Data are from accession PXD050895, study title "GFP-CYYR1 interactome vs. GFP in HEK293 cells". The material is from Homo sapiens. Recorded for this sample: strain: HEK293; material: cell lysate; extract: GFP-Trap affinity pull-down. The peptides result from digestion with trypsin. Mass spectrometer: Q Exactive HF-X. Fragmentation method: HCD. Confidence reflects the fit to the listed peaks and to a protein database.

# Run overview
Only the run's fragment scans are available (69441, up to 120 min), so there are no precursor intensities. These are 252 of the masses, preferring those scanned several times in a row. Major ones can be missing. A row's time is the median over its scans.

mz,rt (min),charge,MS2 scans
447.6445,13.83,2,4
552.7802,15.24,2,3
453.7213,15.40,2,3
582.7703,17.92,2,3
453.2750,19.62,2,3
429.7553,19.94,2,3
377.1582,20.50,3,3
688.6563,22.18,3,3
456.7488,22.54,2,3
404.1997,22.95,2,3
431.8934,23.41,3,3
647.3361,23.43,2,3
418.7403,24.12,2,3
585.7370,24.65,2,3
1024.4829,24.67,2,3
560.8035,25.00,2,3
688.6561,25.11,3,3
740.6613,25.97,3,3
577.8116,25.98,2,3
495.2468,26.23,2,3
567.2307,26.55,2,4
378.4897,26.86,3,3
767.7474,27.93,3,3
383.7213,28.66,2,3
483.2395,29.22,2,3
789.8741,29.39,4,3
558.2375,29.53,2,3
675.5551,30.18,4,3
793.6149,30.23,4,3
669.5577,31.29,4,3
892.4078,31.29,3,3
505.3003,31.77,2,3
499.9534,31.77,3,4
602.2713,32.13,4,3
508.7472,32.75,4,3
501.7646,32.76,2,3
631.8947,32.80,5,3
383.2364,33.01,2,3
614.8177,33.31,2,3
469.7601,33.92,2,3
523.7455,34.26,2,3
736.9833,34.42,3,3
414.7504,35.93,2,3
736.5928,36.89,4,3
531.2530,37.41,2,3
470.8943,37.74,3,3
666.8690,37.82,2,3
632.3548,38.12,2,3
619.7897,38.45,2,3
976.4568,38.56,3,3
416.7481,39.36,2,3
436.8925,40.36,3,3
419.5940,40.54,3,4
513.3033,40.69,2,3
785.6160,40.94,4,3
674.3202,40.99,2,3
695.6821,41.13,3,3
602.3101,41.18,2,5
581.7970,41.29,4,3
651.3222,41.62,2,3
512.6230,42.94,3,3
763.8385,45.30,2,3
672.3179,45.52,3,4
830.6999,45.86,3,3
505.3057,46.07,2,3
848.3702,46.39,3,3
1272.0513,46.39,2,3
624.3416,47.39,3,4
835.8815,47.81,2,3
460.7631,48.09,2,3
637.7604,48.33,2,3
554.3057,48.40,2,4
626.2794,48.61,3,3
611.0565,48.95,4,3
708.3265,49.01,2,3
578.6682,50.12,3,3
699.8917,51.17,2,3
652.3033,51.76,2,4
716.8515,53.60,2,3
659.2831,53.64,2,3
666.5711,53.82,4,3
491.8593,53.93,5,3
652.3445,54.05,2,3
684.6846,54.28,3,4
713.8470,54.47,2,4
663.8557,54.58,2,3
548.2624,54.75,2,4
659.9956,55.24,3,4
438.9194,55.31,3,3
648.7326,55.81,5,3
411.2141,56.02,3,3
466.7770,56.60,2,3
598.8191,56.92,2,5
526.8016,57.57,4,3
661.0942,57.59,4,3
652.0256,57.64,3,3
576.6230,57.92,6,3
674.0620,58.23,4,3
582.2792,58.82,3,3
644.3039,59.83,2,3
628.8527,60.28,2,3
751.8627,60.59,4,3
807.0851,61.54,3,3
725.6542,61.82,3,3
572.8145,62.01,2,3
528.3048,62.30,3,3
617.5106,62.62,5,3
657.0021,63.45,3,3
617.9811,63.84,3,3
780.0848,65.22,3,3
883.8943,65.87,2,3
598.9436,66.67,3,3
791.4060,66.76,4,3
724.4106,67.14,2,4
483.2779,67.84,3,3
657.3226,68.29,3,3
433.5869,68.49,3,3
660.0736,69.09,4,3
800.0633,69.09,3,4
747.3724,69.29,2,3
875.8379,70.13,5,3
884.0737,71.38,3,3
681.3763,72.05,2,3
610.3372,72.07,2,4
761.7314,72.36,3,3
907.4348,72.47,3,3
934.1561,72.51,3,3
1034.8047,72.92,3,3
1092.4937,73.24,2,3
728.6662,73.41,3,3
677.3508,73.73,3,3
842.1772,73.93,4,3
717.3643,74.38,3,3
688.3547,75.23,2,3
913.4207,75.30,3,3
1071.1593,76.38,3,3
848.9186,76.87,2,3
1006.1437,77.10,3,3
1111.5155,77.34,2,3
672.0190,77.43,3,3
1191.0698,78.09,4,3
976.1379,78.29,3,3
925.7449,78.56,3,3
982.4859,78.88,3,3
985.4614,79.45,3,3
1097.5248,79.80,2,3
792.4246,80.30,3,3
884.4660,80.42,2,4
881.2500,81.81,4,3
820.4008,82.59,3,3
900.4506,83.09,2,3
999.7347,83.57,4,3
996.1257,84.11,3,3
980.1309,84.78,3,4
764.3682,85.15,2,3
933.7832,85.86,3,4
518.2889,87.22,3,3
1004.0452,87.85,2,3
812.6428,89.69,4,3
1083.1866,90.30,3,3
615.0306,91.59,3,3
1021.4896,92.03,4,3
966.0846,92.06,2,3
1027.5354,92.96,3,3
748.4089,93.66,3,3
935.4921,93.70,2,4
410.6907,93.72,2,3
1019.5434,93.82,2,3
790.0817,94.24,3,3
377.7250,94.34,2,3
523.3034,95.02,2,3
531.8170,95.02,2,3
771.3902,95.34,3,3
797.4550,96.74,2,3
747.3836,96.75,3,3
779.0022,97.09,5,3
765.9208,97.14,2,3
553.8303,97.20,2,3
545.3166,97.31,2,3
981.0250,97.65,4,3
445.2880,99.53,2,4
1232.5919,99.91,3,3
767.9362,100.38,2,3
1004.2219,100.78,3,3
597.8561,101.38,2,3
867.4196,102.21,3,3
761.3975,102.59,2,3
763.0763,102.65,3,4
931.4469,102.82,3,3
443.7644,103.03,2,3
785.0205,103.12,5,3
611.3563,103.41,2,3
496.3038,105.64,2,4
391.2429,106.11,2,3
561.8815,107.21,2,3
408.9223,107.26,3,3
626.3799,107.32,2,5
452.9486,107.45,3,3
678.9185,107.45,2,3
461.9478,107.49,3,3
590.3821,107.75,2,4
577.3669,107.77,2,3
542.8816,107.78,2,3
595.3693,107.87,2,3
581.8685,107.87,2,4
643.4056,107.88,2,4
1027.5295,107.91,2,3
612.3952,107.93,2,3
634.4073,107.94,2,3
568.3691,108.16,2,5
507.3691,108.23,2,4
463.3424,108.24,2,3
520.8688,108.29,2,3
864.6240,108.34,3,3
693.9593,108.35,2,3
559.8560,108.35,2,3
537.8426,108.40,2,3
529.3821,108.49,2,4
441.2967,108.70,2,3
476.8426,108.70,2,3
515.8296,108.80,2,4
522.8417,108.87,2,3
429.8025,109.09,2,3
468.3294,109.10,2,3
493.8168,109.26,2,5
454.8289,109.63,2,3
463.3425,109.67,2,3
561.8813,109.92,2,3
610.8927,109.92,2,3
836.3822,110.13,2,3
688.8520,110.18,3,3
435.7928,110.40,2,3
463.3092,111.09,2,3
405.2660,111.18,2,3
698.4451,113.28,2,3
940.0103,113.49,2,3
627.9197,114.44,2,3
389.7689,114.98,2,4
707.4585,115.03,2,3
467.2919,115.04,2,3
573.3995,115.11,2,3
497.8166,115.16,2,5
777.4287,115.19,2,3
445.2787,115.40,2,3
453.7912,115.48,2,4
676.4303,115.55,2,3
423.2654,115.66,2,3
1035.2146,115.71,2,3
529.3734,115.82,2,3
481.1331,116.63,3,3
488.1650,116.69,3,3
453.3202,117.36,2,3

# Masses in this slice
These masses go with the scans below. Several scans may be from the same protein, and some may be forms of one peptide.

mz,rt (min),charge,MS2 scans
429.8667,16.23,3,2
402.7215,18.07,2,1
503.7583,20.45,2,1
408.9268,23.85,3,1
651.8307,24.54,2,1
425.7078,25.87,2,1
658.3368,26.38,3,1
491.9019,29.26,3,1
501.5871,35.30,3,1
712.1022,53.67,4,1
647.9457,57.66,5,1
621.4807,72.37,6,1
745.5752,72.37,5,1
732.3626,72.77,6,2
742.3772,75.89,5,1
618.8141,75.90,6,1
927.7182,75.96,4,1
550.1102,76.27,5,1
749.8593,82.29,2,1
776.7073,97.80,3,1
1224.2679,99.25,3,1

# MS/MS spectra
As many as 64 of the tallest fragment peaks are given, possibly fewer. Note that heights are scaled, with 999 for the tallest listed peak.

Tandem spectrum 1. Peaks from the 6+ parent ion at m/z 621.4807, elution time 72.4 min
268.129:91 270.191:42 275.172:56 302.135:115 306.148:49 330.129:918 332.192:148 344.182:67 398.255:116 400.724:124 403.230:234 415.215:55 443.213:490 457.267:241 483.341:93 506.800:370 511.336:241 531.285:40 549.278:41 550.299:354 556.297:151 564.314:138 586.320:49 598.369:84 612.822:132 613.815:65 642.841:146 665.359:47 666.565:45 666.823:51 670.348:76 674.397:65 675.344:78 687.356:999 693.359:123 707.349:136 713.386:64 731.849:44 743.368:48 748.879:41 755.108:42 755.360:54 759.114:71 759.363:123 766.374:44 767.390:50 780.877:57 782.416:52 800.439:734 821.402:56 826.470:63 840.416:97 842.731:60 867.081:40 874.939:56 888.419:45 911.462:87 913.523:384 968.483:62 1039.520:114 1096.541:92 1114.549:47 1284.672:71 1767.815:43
Peptide matches:
1. RLQLYQLFHYLNHWNHFGSGYRGSSLNIM(ox)R, probability 60%
2. anything else, probability 40%
Assigned peaks: 511.336 [b(4)], 707.349 [y(13)++], 398.255 [b(3)], 840.416 [y(15)-H2O++], 483.341 [a(4)], 598.369 [y(5)-CH4SO], 675.344 [y(13)-CH4SO++], 674.397 [b(5)], 780.877 [y(14)++], 270.191 [b(2)], 549.278 [y(4)], 748.879 [y(14)-CH4SO++]

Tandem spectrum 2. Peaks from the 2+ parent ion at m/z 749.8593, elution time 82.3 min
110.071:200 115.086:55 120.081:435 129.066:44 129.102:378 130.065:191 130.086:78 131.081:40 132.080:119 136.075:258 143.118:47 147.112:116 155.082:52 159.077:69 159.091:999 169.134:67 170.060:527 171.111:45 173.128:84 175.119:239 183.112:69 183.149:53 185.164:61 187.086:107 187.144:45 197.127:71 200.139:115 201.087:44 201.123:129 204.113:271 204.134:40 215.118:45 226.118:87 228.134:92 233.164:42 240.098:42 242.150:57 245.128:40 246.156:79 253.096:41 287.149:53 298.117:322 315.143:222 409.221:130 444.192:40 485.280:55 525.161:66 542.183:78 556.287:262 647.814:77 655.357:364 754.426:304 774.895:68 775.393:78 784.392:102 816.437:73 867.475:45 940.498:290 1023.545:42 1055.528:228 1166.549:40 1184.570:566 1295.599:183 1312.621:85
Peptide matches:
1. WQEDWVVFYAR, probability 99%
Assigned peaks: 159.091 [imm W], 1184.570 [y(9)], 120.081 [imm F], 655.357 [y(5)], 298.117 [b(2)-NH3], 754.426 [y(6)], 940.498 [y(7)], 556.287 [y(4)], 136.075 [imm Y], 175.119 [y(1)], 1055.528 [y(8)], 315.143 [b(2)], 1295.599 [y(10)-NH3], 409.221 [y(3)], 1312.621 [y(10)], 246.156 [y(2)], 542.183 [b(4)-NH3], 647.814 [y(10)-H2O++], 287.149 [a(2)], 444.192 [b(3)], 1166.549 [y(9)-H2O]

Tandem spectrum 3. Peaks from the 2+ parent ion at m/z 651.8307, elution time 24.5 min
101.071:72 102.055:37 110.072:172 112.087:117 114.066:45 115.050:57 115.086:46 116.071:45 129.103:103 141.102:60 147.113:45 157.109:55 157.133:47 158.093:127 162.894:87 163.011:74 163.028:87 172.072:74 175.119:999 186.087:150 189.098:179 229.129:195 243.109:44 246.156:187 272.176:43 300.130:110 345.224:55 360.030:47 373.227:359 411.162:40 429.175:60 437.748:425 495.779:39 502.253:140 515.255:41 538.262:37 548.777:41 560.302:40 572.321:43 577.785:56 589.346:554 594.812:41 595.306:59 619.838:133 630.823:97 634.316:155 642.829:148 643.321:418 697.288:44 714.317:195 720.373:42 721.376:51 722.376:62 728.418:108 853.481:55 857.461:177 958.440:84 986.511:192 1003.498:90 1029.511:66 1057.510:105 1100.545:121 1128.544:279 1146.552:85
Peptide matches:
1. GGGQEERPFVAR, probability 99%
Assigned peaks: 175.119 [y(1)], 589.346 [y(5)], 437.748 [y(7)++], 643.321 [p-NH3++], 373.227 [y(6)++], 1128.544 [b(11)], 714.317 [b(7)], 229.129 [y(2)-NH3], 986.511 [y(8)-NH3], 246.156 [y(2)], 857.461 [y(7)-NH3], 186.087 [int. GQ], 642.829 [p-H2O++], 158.093 [y(1)-NH3], 1100.545 [a(11)], 112.087 [imm R-NH3], 300.130 [b(4)], 728.418 [y(6)-NH3], 1057.510 [b(10)], 958.440 [b(9)], 172.072 [b(3)], 101.071 [imm Q], 1029.511 [a(10)], 429.175 [b(5)], 115.050 [b(2)], 345.224 [y(3)], 157.109 [y(1)-H2O], 243.109 [int. GGQ], 697.288 [b(7)-NH3], 572.321 [y(5)-NH3], 594.812 [y(10)++], 411.162 [b(5)-H2O], 102.055 [imm E]

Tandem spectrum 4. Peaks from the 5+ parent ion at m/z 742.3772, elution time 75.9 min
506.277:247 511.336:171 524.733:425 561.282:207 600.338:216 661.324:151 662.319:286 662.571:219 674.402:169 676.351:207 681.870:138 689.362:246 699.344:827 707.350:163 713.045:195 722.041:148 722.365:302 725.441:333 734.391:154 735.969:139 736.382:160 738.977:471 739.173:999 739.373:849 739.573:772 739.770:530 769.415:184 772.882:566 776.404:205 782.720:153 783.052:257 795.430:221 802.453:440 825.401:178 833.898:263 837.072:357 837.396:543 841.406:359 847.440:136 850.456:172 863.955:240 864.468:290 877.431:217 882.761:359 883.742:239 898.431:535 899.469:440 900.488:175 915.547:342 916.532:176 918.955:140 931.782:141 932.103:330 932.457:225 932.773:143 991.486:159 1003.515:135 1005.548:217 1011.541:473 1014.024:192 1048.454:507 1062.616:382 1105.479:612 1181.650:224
Peptide matches:
1. RLQLYQLFHYLNHWNHFGSGYRGSSLNIMR, probability 90%
Assigned peaks: 739.173 [p-NH3^5 13C], 739.373 [p-NH3^5 13C2], 699.344 [y(13)++], 739.573 [p-NH3^5 13C3], 772.882 [y(14)++], 898.431 [y(16)++], 738.977 [p-NH3^5], 802.453 [b(6)], 1062.616 [b(8)], 841.406 [y(15)++], 882.761 [y(22)+++], 837.072 [y(21)+++], 915.547 [b(7)], 662.319 [y(12)-NH3++], 783.052 [y(20)+++ 13C], 863.955 [b(13)++], 1181.650 [b(9)-H2O], 795.430 [b(12)++], 600.338 [b(9)++], 676.351 [b(15)+++], 561.282 [y(15)+++], 1014.024 [b(15)++], 511.336 [b(4)], 674.402 [b(5)], 991.486 [y(17)++], 782.720 [y(20)+++], 661.324 [y(17)+++], 722.041 [b(16)+++], 931.782 [y(23)+++], 681.870 [b(10)++]

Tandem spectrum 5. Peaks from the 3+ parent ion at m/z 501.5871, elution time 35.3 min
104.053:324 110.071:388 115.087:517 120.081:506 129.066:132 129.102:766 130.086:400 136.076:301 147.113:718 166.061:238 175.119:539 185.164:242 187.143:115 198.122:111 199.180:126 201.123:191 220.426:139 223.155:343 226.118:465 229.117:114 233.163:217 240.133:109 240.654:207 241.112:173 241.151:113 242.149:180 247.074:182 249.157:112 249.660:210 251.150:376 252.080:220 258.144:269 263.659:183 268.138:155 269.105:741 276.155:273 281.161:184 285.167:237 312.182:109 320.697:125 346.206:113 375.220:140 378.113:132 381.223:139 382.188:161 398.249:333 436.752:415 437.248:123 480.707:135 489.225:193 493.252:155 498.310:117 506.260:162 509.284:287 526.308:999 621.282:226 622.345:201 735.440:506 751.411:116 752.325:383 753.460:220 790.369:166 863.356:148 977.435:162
Peptide matches:
1. QRIQPQMDMVEK, probability 99%
Assigned peaks: 526.308 [b(4)], 129.102 [y(1)-H2O], 147.113 [y(1)], 130.086 [y(1)-NH3], 752.325 [y(6)], 398.249 [b(3)], 104.053 [imm M], 509.284 [b(4)-NH3], 276.155 [y(2)], 258.144 [y(2)-H2O], 285.167 [b(2)], 621.282 [y(5)], 489.225 [y(8)++], 263.659 [b(4)++], 506.260 [y(4)], 977.435 [y(8)], 268.138 [b(2)-NH3], 863.356 [y(7)-NH3], 375.220 [y(3)], 381.223 [b(3)-NH3], 480.707 [y(8)-NH3++], 378.113 [int. MDM], 498.310 [a(4)], 751.411 [b(6)], 312.182 [b(5)++]

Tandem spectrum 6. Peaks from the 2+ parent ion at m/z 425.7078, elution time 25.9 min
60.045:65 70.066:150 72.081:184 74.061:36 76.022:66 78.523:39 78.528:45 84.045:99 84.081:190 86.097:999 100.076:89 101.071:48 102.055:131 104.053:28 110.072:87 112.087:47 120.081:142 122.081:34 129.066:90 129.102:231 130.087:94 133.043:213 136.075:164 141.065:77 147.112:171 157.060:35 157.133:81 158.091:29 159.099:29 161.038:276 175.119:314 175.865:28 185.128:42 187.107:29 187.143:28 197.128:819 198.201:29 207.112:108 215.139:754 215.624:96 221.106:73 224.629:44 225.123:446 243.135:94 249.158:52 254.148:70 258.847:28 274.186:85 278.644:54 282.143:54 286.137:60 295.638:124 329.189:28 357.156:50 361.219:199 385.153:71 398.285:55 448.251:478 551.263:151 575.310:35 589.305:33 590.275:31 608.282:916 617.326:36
Peptide matches:
1. ELGCSSVR, probability 99%
Assigned peaks: 86.097 [imm L/I], 608.282 [y(6)], 215.139 [a(2)], 448.251 [y(4)], 225.123 [b(2)-H2O], 175.119 [y(1)], 161.038 [int. GC], 133.043 [int. GC-CO], 361.219 [y(3)], 72.081 [imm V], 551.263 [y(5)], 102.055 [a(1)], 295.638 [y(6)-H2O++], 84.045 [imm E-H2O], 215.624 [y(4)-H2O++], 243.135 [b(2)], 274.186 [y(2)], 385.153 [b(4)-H2O], 60.045 [imm S], 282.143 [b(3)-H2O], 112.087 [imm R-NH3], 224.629 [y(4)++], 590.275 [y(6)-H2O], 187.107 [int. SV], 158.091 [y(1)-NH3]

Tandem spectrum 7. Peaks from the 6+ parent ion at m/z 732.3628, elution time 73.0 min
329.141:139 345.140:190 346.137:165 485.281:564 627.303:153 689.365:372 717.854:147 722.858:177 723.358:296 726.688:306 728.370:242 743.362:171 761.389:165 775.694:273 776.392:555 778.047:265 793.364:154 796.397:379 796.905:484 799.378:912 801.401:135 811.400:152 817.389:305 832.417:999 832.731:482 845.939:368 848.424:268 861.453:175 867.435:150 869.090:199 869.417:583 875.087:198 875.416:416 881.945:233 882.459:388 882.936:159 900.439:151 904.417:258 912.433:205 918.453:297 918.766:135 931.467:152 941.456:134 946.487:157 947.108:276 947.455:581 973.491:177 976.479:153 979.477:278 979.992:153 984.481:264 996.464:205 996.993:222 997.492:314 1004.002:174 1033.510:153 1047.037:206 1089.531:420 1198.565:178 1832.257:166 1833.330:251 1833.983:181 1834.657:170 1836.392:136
Peptide matches: unknown

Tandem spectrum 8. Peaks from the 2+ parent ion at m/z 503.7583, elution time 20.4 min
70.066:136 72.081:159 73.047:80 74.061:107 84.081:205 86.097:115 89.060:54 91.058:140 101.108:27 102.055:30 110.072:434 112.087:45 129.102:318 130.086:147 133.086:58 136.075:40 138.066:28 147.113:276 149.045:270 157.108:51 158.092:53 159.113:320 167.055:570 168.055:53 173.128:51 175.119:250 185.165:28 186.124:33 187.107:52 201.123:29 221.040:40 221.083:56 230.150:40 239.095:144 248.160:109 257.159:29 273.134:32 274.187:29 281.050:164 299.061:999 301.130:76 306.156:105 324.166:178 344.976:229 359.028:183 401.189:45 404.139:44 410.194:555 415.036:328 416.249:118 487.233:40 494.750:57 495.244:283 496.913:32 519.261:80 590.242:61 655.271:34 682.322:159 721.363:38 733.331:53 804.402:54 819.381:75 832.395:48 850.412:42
Peptide matches:
1. RELGCSSVR, probability 90%
Assigned peaks: 495.244 [p-NH3++], 175.119 [y(1)], 72.081 [imm V], 86.097 [imm L/I], 494.750 [p-H2O++], 804.402 [a(8)], 158.092 [y(1)-NH3], 733.331 [b(7)], 157.108 [y(1)-H2O], 832.395 [b(8)], 112.087 [imm R-NH3], 850.412 [y(8)], 721.363 [y(7)], 102.055 [imm E], 257.159 [y(2)-NH3], 274.187 [y(2)]
Likely also present: SVHYCPATK (2+), giving 147.113 [y(1)], 187.107 [b(2)], 248.160 [y(2)], 324.166 [b(3)], 416.249 [y(4)], 487.233 [b(4)], 519.261 [y(5)], 590.242 [b(5)], 682.322 [y(6)], 819.381 [y(7)]

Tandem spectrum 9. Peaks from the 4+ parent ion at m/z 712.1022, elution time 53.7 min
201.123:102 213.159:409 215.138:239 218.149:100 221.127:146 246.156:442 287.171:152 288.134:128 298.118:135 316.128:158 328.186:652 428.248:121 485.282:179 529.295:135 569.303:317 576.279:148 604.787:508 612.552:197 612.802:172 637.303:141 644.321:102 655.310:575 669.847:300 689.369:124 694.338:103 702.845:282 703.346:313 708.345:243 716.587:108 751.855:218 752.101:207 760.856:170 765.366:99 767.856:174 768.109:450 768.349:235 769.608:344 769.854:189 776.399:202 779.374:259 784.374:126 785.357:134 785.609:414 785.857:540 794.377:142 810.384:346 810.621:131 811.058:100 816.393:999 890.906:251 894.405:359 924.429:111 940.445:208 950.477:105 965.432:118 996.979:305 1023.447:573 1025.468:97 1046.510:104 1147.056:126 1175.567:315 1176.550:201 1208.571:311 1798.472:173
Peptide matches:
1. VLDAPGGGSVLVMEHMDMRHLSSHAAK, probability 90%
Assigned peaks: 816.393 [y(23)+++], 328.186 [b(3)], 213.159 [b(2)], 569.303 [y(10)++], 1175.567 [y(22)++], 996.979 [y(17)++], 890.906 [y(15)++], 751.855 [y(13)-H2O++], 940.445 [y(16)++], 760.856 [y(13)++], 1147.056 [y(21)++], 1046.510 [y(18)++], 201.123 [y(2)-NH3], 218.149 [y(2)]

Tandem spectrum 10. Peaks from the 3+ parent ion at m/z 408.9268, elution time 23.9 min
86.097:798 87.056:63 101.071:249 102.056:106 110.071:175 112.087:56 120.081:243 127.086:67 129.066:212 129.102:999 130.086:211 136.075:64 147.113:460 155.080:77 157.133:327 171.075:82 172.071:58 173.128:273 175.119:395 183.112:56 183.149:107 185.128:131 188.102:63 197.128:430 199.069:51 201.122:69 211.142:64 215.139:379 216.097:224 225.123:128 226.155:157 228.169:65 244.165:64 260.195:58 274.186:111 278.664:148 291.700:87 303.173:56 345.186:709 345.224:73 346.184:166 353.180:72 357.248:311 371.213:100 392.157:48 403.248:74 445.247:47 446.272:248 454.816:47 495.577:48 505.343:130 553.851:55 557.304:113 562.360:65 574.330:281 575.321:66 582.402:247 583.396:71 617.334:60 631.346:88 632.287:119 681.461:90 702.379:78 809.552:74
Peptide matches:
1. TNTVKVPKPIK, probability 99%
Assigned peaks: 129.102 [y(1)-H2O], 86.097 [imm L/I], 147.113 [y(1)], 357.248 [y(3)], 582.402 [y(5)], 216.097 [b(2)], 130.086 [y(1)-NH3], 505.343 [y(9)++], 681.461 [y(6)], 291.700 [y(5)++], 403.248 [p-NH3+++], 809.552 [y(7)], 562.360 [y(10)++], 87.056 [imm N], 188.102 [a(2)], 260.195 [y(2)], 553.851 [y(10)-NH3++], 199.069 [b(2)-NH3], 454.816 [y(8)++]

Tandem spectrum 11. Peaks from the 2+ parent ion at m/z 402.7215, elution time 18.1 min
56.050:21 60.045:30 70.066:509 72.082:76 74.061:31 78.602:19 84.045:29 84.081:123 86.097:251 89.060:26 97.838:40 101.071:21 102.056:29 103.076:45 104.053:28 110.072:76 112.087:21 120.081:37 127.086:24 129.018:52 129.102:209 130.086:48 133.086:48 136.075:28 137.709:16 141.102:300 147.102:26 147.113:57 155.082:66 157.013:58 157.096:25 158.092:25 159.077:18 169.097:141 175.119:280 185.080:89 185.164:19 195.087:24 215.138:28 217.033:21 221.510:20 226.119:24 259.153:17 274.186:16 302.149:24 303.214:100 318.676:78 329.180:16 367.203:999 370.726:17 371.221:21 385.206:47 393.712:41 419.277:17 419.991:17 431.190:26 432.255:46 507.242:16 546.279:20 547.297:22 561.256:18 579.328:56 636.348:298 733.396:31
Peptide matches:
1. APGFEKR, probability 99%
Assigned peaks: 367.203 [y(6)++], 70.066 [imm P], 141.102 [a(2)], 636.348 [y(5)], 175.119 [y(1)], 169.097 [b(2)], 84.081 [imm K-NH3], 303.214 [y(2)], 318.676 [y(5)++], 155.082 [int. PG], 579.328 [y(4)], 432.255 [y(3)], 393.712 [p-H2O++], 120.081 [imm F], 733.396 [y(6)], 102.056 [imm E], 84.045 [imm E-H2O], 431.190 [int. PGFE], 158.092 [y(1)-NH3], 302.149 [int. PGF], 127.086 [int. PG-CO], 226.119 [b(3)], 112.087 [imm R-NH3]

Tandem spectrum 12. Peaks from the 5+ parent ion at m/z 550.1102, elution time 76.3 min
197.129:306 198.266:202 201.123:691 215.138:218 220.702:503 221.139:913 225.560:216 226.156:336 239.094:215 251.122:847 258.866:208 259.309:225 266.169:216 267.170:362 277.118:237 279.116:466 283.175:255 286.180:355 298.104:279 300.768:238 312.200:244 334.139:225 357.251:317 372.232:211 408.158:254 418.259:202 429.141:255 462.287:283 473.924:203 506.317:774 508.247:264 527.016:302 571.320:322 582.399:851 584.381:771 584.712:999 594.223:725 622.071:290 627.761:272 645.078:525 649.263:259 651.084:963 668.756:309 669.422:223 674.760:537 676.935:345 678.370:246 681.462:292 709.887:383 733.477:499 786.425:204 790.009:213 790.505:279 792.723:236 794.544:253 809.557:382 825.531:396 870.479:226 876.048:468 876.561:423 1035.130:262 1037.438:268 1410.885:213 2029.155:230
Against scan 10, this peptide measures about 1521.76 Da heavier. The peaks in common include that scan's y(3), y(5), y(6) and y(7).
Peptide matches:
1. MFEGEMASLTAILKTNTVKVPKPIK, probability 99%
Assigned peaks: 584.712 [y(16)+++ 13C], 651.084 [y(18)+++], 582.399 [y(5)], 251.122 [a(2)], 584.381 [y(16)+++], 594.223 [b(5)], 674.760 [y(19)+++], 733.477 [y(13)++], 876.048 [y(16)++], 279.116 [b(2)], 825.531 [y(15)++], 809.557 [y(7)], 676.935 [y(12)++], 357.251 [y(3)], 527.016 [y(14)+++], 681.462 [y(6)], 622.071 [y(17)+++], 790.505 [y(14)++ 13C], 408.158 [b(3)], 334.139 [int. FEG], 790.009 [y(14)++]

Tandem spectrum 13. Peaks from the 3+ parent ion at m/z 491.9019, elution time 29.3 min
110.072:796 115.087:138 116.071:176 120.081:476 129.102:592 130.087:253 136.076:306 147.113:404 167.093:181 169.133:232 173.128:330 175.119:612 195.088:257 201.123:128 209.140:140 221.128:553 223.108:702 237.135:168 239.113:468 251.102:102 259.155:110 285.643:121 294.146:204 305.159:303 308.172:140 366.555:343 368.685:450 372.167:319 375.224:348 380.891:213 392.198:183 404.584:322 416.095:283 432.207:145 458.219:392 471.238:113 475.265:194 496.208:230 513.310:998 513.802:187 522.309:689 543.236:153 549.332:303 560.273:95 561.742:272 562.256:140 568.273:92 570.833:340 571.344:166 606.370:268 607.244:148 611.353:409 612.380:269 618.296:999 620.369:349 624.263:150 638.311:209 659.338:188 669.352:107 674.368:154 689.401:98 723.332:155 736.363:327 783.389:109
Peptide matches:
1. THLMSEEEWRR, probability 90%
Assigned peaks: 618.296 [y(9)++], 110.072 [imm H], 175.119 [y(1)], 239.113 [b(2)], 458.219 [y(10)+++], 259.155 [y(3)++]

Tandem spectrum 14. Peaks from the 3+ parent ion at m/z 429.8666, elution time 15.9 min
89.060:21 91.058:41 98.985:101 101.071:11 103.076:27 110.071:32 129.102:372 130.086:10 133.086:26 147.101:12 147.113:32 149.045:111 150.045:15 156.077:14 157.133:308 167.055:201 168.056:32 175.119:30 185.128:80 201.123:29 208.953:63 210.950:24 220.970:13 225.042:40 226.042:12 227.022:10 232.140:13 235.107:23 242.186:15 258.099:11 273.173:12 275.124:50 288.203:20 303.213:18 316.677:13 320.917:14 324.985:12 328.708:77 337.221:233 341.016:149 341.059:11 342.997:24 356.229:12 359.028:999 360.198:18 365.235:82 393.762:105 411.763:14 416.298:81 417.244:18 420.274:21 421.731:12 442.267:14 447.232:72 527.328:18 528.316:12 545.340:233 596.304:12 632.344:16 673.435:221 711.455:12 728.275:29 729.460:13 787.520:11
Peptide matches:
1. ATGHSGGGCISQGR, probability 90%
Assigned peaks: 447.232 [y(4)], 110.071 [imm H], 175.119 [y(1)], 728.275 [b(9)], 360.198 [y(3)], 232.140 [y(2)], 101.071 [imm Q]

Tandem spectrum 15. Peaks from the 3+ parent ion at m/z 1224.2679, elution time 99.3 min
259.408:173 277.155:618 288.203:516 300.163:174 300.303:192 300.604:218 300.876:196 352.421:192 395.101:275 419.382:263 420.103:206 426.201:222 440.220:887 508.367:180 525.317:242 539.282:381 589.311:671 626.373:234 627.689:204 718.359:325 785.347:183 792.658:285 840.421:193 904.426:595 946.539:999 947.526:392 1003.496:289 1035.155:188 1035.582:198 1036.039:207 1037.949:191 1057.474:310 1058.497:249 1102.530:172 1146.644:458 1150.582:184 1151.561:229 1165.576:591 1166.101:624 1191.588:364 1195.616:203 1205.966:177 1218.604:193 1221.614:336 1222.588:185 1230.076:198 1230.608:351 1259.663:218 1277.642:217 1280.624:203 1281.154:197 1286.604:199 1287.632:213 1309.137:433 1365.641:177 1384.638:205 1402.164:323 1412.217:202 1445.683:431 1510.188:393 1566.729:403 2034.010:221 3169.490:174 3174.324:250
Peptide matches:
1. LYYVLESGEGTEPEDELEDDKISLPFVVTDLR, probability 90%
Assigned peaks: 946.539 [y(8)], 440.220 [b(3)], 277.155 [b(2)], 1165.576 [y(20)++], 288.203 [y(2)], 1146.644 [y(10)], 1309.137 [y(23)++], 1445.683 [y(26)++], 1566.729 [y(28)++], 1510.188 [y(27)++], 539.282 [b(4)], 1221.614 [y(21)-NH3++], 1402.164 [y(25)++], 426.201 [int. YYV], 1280.624 [y(22)++], 1218.604 [p-NH3+++]
Likely also present: HAQGGTWYGVDINNEDIADNFEAFVWEPAM(ox)VR (3+), giving 589.311 [y(5)], 904.426 [y(7)], 1003.496 [y(8)], 1057.474 [b(10)]

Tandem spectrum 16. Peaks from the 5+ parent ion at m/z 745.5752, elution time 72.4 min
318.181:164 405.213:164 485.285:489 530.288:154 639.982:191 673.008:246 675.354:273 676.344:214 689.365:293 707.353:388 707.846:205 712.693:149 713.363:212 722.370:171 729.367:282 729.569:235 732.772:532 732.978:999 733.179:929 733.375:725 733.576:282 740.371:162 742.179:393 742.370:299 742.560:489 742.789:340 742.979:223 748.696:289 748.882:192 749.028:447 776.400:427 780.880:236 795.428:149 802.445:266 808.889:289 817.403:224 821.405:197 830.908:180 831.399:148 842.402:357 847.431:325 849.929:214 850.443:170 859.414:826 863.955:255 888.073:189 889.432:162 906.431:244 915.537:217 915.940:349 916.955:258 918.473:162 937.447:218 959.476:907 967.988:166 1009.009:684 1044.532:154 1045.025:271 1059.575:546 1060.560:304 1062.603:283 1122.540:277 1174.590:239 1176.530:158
Relative to scan 4, this peptide measures about 15.99 Da heavier. Recurring here: that scan's b(6), b(7), b(8), b(12)++, b(13)++ and b(15)+++. Shifted by that mass, divided by the ion's charge: scan 4's y(13)++ to 707.353, y(14)++ to 780.880, y(16)++ to 906.431, y(21)+++ to 842.402, y(22)+++ to 888.073.
Peptide matches:
1. RLQLYQLFHYLNHWNHFGSGYRGSSLNIM(ox)R, probability 90%
Assigned peaks: 732.978 [p-CH4SO^5 13C], 733.179 [p-CH4SO^5 13C2], 733.375 [p-CH4SO^5 13C3], 732.772 [p-CH4SO^5], 742.179 [p-NH3^5], 707.353 [y(13)++], 842.402 [y(21)+++], 1062.603 [b(8)], 802.445 [b(6)], 863.955 [b(13)++], 906.431 [y(16)++], 780.880 [y(14)++], 915.537 [b(7)], 676.344 [b(15)+++], 748.882 [y(14)-CH4SO++], 888.073 [y(22)+++], 795.428 [b(12)++]

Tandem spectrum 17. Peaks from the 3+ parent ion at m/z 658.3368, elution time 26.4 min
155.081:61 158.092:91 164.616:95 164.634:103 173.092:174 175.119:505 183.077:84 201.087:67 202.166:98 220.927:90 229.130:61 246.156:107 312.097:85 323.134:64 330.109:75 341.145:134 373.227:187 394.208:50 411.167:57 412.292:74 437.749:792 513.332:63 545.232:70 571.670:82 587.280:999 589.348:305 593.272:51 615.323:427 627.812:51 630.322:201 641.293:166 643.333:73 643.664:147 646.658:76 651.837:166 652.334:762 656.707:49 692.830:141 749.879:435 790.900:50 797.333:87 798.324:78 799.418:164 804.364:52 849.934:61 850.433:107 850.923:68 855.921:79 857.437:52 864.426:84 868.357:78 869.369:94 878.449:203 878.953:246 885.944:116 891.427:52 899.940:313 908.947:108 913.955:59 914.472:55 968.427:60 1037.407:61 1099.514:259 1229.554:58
Compared with scan 3, this peptide measures about 670.34 Da heavier. The peaks in common include scan 3's y(1), y(2), y(5), y(6)++ and y(7)++. Moved by the same mass: that scan's b(5) to 1099.514 (b(12) here).
Peptide matches:
1. EAGTVGRGGGQEERPFVAR, probability 90%
Assigned peaks: 437.749 [y(7)++], 652.334 [p-H2O+++], 175.119 [y(1)], 749.879 [y(14)-NH3++], 615.323 [y(18)+++], 899.940 [b(18)++], 589.348 [y(5)], 1099.514 [b(12)], 878.953 [y(17)-NH3++ 13C], 878.449 [y(17)-NH3++], 373.227 [y(6)++], 173.092 [a(2)], 651.837 [y(12)++], 799.418 [y(15)-NH3++], 692.830 [b(14)++], 341.145 [b(4)-H2O], 850.433 [y(16)-NH3++ 13C], 246.156 [y(2)], 158.092 [y(1)-NH3], 864.426 [b(17)++], 183.077 [b(2)-H2O], 855.921 [b(17)-NH3++], 201.087 [b(2)], 849.934 [y(16)-NH3++], 229.130 [y(2)-NH3], 891.427 [b(18)-NH3++]

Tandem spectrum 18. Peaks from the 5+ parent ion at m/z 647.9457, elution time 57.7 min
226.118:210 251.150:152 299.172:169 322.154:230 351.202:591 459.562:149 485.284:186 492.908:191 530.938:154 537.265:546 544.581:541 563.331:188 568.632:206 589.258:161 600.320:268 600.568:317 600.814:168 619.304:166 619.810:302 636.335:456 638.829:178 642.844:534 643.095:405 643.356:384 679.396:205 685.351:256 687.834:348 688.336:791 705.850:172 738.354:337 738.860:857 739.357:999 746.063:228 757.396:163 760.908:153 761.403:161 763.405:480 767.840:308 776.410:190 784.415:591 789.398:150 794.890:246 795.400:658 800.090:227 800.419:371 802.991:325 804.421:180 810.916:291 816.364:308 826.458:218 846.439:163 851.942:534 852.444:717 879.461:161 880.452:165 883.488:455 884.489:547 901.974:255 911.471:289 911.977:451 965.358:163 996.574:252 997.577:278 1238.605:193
Peptide matches:
1. TNTVKVPKPIKVLDAPGGGSVLVMEHMDM(ox)R, probability 40%
2. TNTVKVPKPIKVLDAPGGGSVLVM(ox)EHMDMR, probability 10%
3. TNTVKVPKPIKVLDAPGGGSVLVMEHM(ox)DMR, probability 5%
4. anything else, probability 45%
Too few site-determining ions to place the modification firmly.
Assigned peaks under the best match: 544.581 [y(15)+++], 802.991 [b(15)++], 767.840 [y(14)++], 816.364 [y(15)++], 322.154 [y(2)], 965.358 [y(7)], 589.258 [y(9)++]
Likely also present: GLQKEEVVLLTHGDSVDKVADGFK (4+), giving 299.172 [b(3)], 351.202 [y(3)], 537.265 [y(5)], 636.335 [y(6)], 685.351 [b(6)], 784.415 [b(7)], 883.488 [b(8)], 996.574 [b(9)]

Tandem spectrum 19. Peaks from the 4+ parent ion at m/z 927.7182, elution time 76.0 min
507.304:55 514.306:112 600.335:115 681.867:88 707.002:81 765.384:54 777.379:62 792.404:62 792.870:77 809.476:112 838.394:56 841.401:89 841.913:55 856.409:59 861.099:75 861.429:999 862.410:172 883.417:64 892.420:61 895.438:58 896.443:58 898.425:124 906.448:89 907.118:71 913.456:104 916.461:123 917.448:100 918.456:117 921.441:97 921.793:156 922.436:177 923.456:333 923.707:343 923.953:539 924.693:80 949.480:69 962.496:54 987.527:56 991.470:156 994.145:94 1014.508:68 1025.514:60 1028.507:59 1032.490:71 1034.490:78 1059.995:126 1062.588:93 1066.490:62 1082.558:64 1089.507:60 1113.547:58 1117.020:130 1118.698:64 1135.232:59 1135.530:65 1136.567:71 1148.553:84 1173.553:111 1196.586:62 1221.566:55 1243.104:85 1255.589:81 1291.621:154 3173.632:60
Same neutral mass as scan 4, in a different charge state and at about the same time. Recurring here: scan 4's b(9)++, b(10)++, y(15)++, y(16)++ and y(17)++.
Peptide matches:
1. RLQLYQLFHYLNHWNHFGSGYRGSSLNIMR, probability 90%
Assigned peaks: 923.953 [p-NH3++++ 13C2], 923.707 [p-NH3++++ 13C], 923.456 [p-NH3++++], 991.470 [y(17)++], 1117.020 [y(19)++], 1059.995 [y(18)++], 898.425 [y(16)++], 600.335 [b(9)++], 1173.553 [y(20)++], 1062.588 [b(8)], 841.401 [y(15)++], 681.867 [b(10)++], 707.002 [y(18)+++], 1082.558 [b(16)++], 1066.490 [y(26)+++], 892.420 [b(21)+++]

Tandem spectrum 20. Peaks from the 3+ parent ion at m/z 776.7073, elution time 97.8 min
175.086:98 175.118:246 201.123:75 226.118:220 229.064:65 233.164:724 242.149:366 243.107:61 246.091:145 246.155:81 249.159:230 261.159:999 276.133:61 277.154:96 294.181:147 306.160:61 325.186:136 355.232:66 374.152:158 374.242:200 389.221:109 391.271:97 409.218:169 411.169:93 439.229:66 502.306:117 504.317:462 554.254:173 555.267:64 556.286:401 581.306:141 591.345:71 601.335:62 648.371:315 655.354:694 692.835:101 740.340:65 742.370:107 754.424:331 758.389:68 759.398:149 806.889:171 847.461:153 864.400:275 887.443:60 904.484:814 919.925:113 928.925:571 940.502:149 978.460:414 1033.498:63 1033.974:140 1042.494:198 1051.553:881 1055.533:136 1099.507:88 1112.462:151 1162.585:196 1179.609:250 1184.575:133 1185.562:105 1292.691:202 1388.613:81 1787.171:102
Against scan 2, the neutral mass is about 829.40 Da heavier. Shared peaks include that scan's y(2), y(3), y(4), y(5), y(6), y(7), y(8) and y(9).
Peptide matches:
1. YLPQVNDWQEDWVVFYAR, probability 99%
Assigned peaks: 655.354 [y(5)], 556.286 [y(4)], 754.424 [y(6)], 864.400 [y(13)++], 175.118 [y(1)], 249.159 [a(2)], 554.254 [int. PQVND], 409.218 [y(3)], 940.502 [y(7)], 1055.533 [y(8)], 325.186 [int. PQV], 1184.575 [y(9)], 277.154 [b(2)], 1388.613 [b(11)], 246.155 [y(2)], 439.229 [int. PQVN], 740.340 [int. PQVNDW], 601.335 [b(5)]

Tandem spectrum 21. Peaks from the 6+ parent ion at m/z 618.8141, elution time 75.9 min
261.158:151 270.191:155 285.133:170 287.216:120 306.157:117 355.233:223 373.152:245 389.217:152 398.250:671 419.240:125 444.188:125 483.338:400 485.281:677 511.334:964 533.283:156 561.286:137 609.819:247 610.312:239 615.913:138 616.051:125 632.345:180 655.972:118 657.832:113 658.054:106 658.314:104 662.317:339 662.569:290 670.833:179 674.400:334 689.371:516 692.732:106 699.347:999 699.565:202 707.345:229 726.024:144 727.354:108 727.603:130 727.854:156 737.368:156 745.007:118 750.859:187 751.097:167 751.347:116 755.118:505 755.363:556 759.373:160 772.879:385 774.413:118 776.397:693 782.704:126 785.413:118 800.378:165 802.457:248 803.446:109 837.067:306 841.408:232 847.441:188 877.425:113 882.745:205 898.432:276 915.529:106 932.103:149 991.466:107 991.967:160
The same neutral mass as scan 19, at another charge and at about the same time. Recurring here: that scan's y(15)++, y(16)++ and y(17)++.
Peptide matches:
1. RLQLYQLFHYLNHWNHFGSGYRGSSLNIMR, probability 99%
Assigned peaks: 699.347 [y(13)++], 511.334 [b(4)], 398.250 [b(3)], 483.338 [a(4)], 772.879 [y(14)++], 662.317 [y(12)-NH3++], 674.400 [b(5)], 837.067 [y(21)+++], 898.432 [y(16)++], 802.457 [b(6)], 841.408 [y(15)++], 355.233 [int. LQL], 882.745 [y(22)+++], 670.833 [y(12)++], 285.133 [int. FH], 991.967 [y(17)++ 13C], 533.283 [y(4)], 270.191 [b(2)], 389.217 [int. QLF], 261.158 [int. LF], 561.286 [y(15)+++], 782.704 [y(20)+++], 419.240 [y(3)], 745.007 [y(19)+++], 785.413 [b(6)-NH3], 306.157 [y(2)], 991.466 [y(17)++], 915.529 [b(7)]

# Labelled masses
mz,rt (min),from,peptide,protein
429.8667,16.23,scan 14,ATGHSGGGCISQGR,FN3KRP
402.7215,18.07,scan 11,APGFEKR,FN3KRP
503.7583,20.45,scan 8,RELGCSSVR,FN3KRP
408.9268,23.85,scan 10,TNTVKVPKPIK,FN3KRP
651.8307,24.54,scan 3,GGGQEERPFVAR,FN3KRP
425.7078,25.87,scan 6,ELGCSSVR,FN3KRP
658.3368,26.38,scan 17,EAGTVGRGGGQEERPFVAR,FN3KRP
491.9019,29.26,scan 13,THLMSEEEWRR,CKS2
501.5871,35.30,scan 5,QRIQPQMDMVEK,FN3KRP
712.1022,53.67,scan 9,VLDAPGGGSVLVMEHMDMRHLSSHAAK,FN3KRP
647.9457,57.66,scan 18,TNTVKVPKPIKVLDAPGGGSVLVMEHMDM(ox)R (only a guess),"FN3KRP, if the peptide is right"
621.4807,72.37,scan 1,RLQLYQLFHYLNHWNHFGSGYRGSSLNIM(ox)R (uncertain),"FN3KRP, if the peptide is right"
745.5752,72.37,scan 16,RLQLYQLFHYLNHWNHFGSGYRGSSLNIM(ox)R,FN3KRP
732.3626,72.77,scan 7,unassigned,-
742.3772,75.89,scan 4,RLQLYQLFHYLNHWNHFGSGYRGSSLNIMR,FN3KRP
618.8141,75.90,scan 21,RLQLYQLFHYLNHWNHFGSGYRGSSLNIMR,FN3KRP
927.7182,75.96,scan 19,RLQLYQLFHYLNHWNHFGSGYRGSSLNIMR,FN3KRP
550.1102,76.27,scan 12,MFEGEMASLTAILKTNTVKVPKPIK,FN3KRP
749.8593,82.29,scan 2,WQEDWVVFYAR,FN3KRP
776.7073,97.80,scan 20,YLPQVNDWQEDWVVFYAR,FN3KRP
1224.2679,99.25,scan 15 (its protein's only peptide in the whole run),LYYVLESGEGTEPEDELEDDKISLPFVVTDLR,DCAF15 (rests on one peptide)

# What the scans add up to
- Scans 2, 3, 4, 5, 6, 8, 9, 10, 11, 12, 14, 16, 17, 19, 20 and 21: 13 peptides of Ketosamine-3-kinase (FN3KRP, Q9HA64). These scans cover residues 7-29, 51-102, 124-142, 153-182 and 270-305 of its 309 residues. Scans 1 and 18 may belong here too.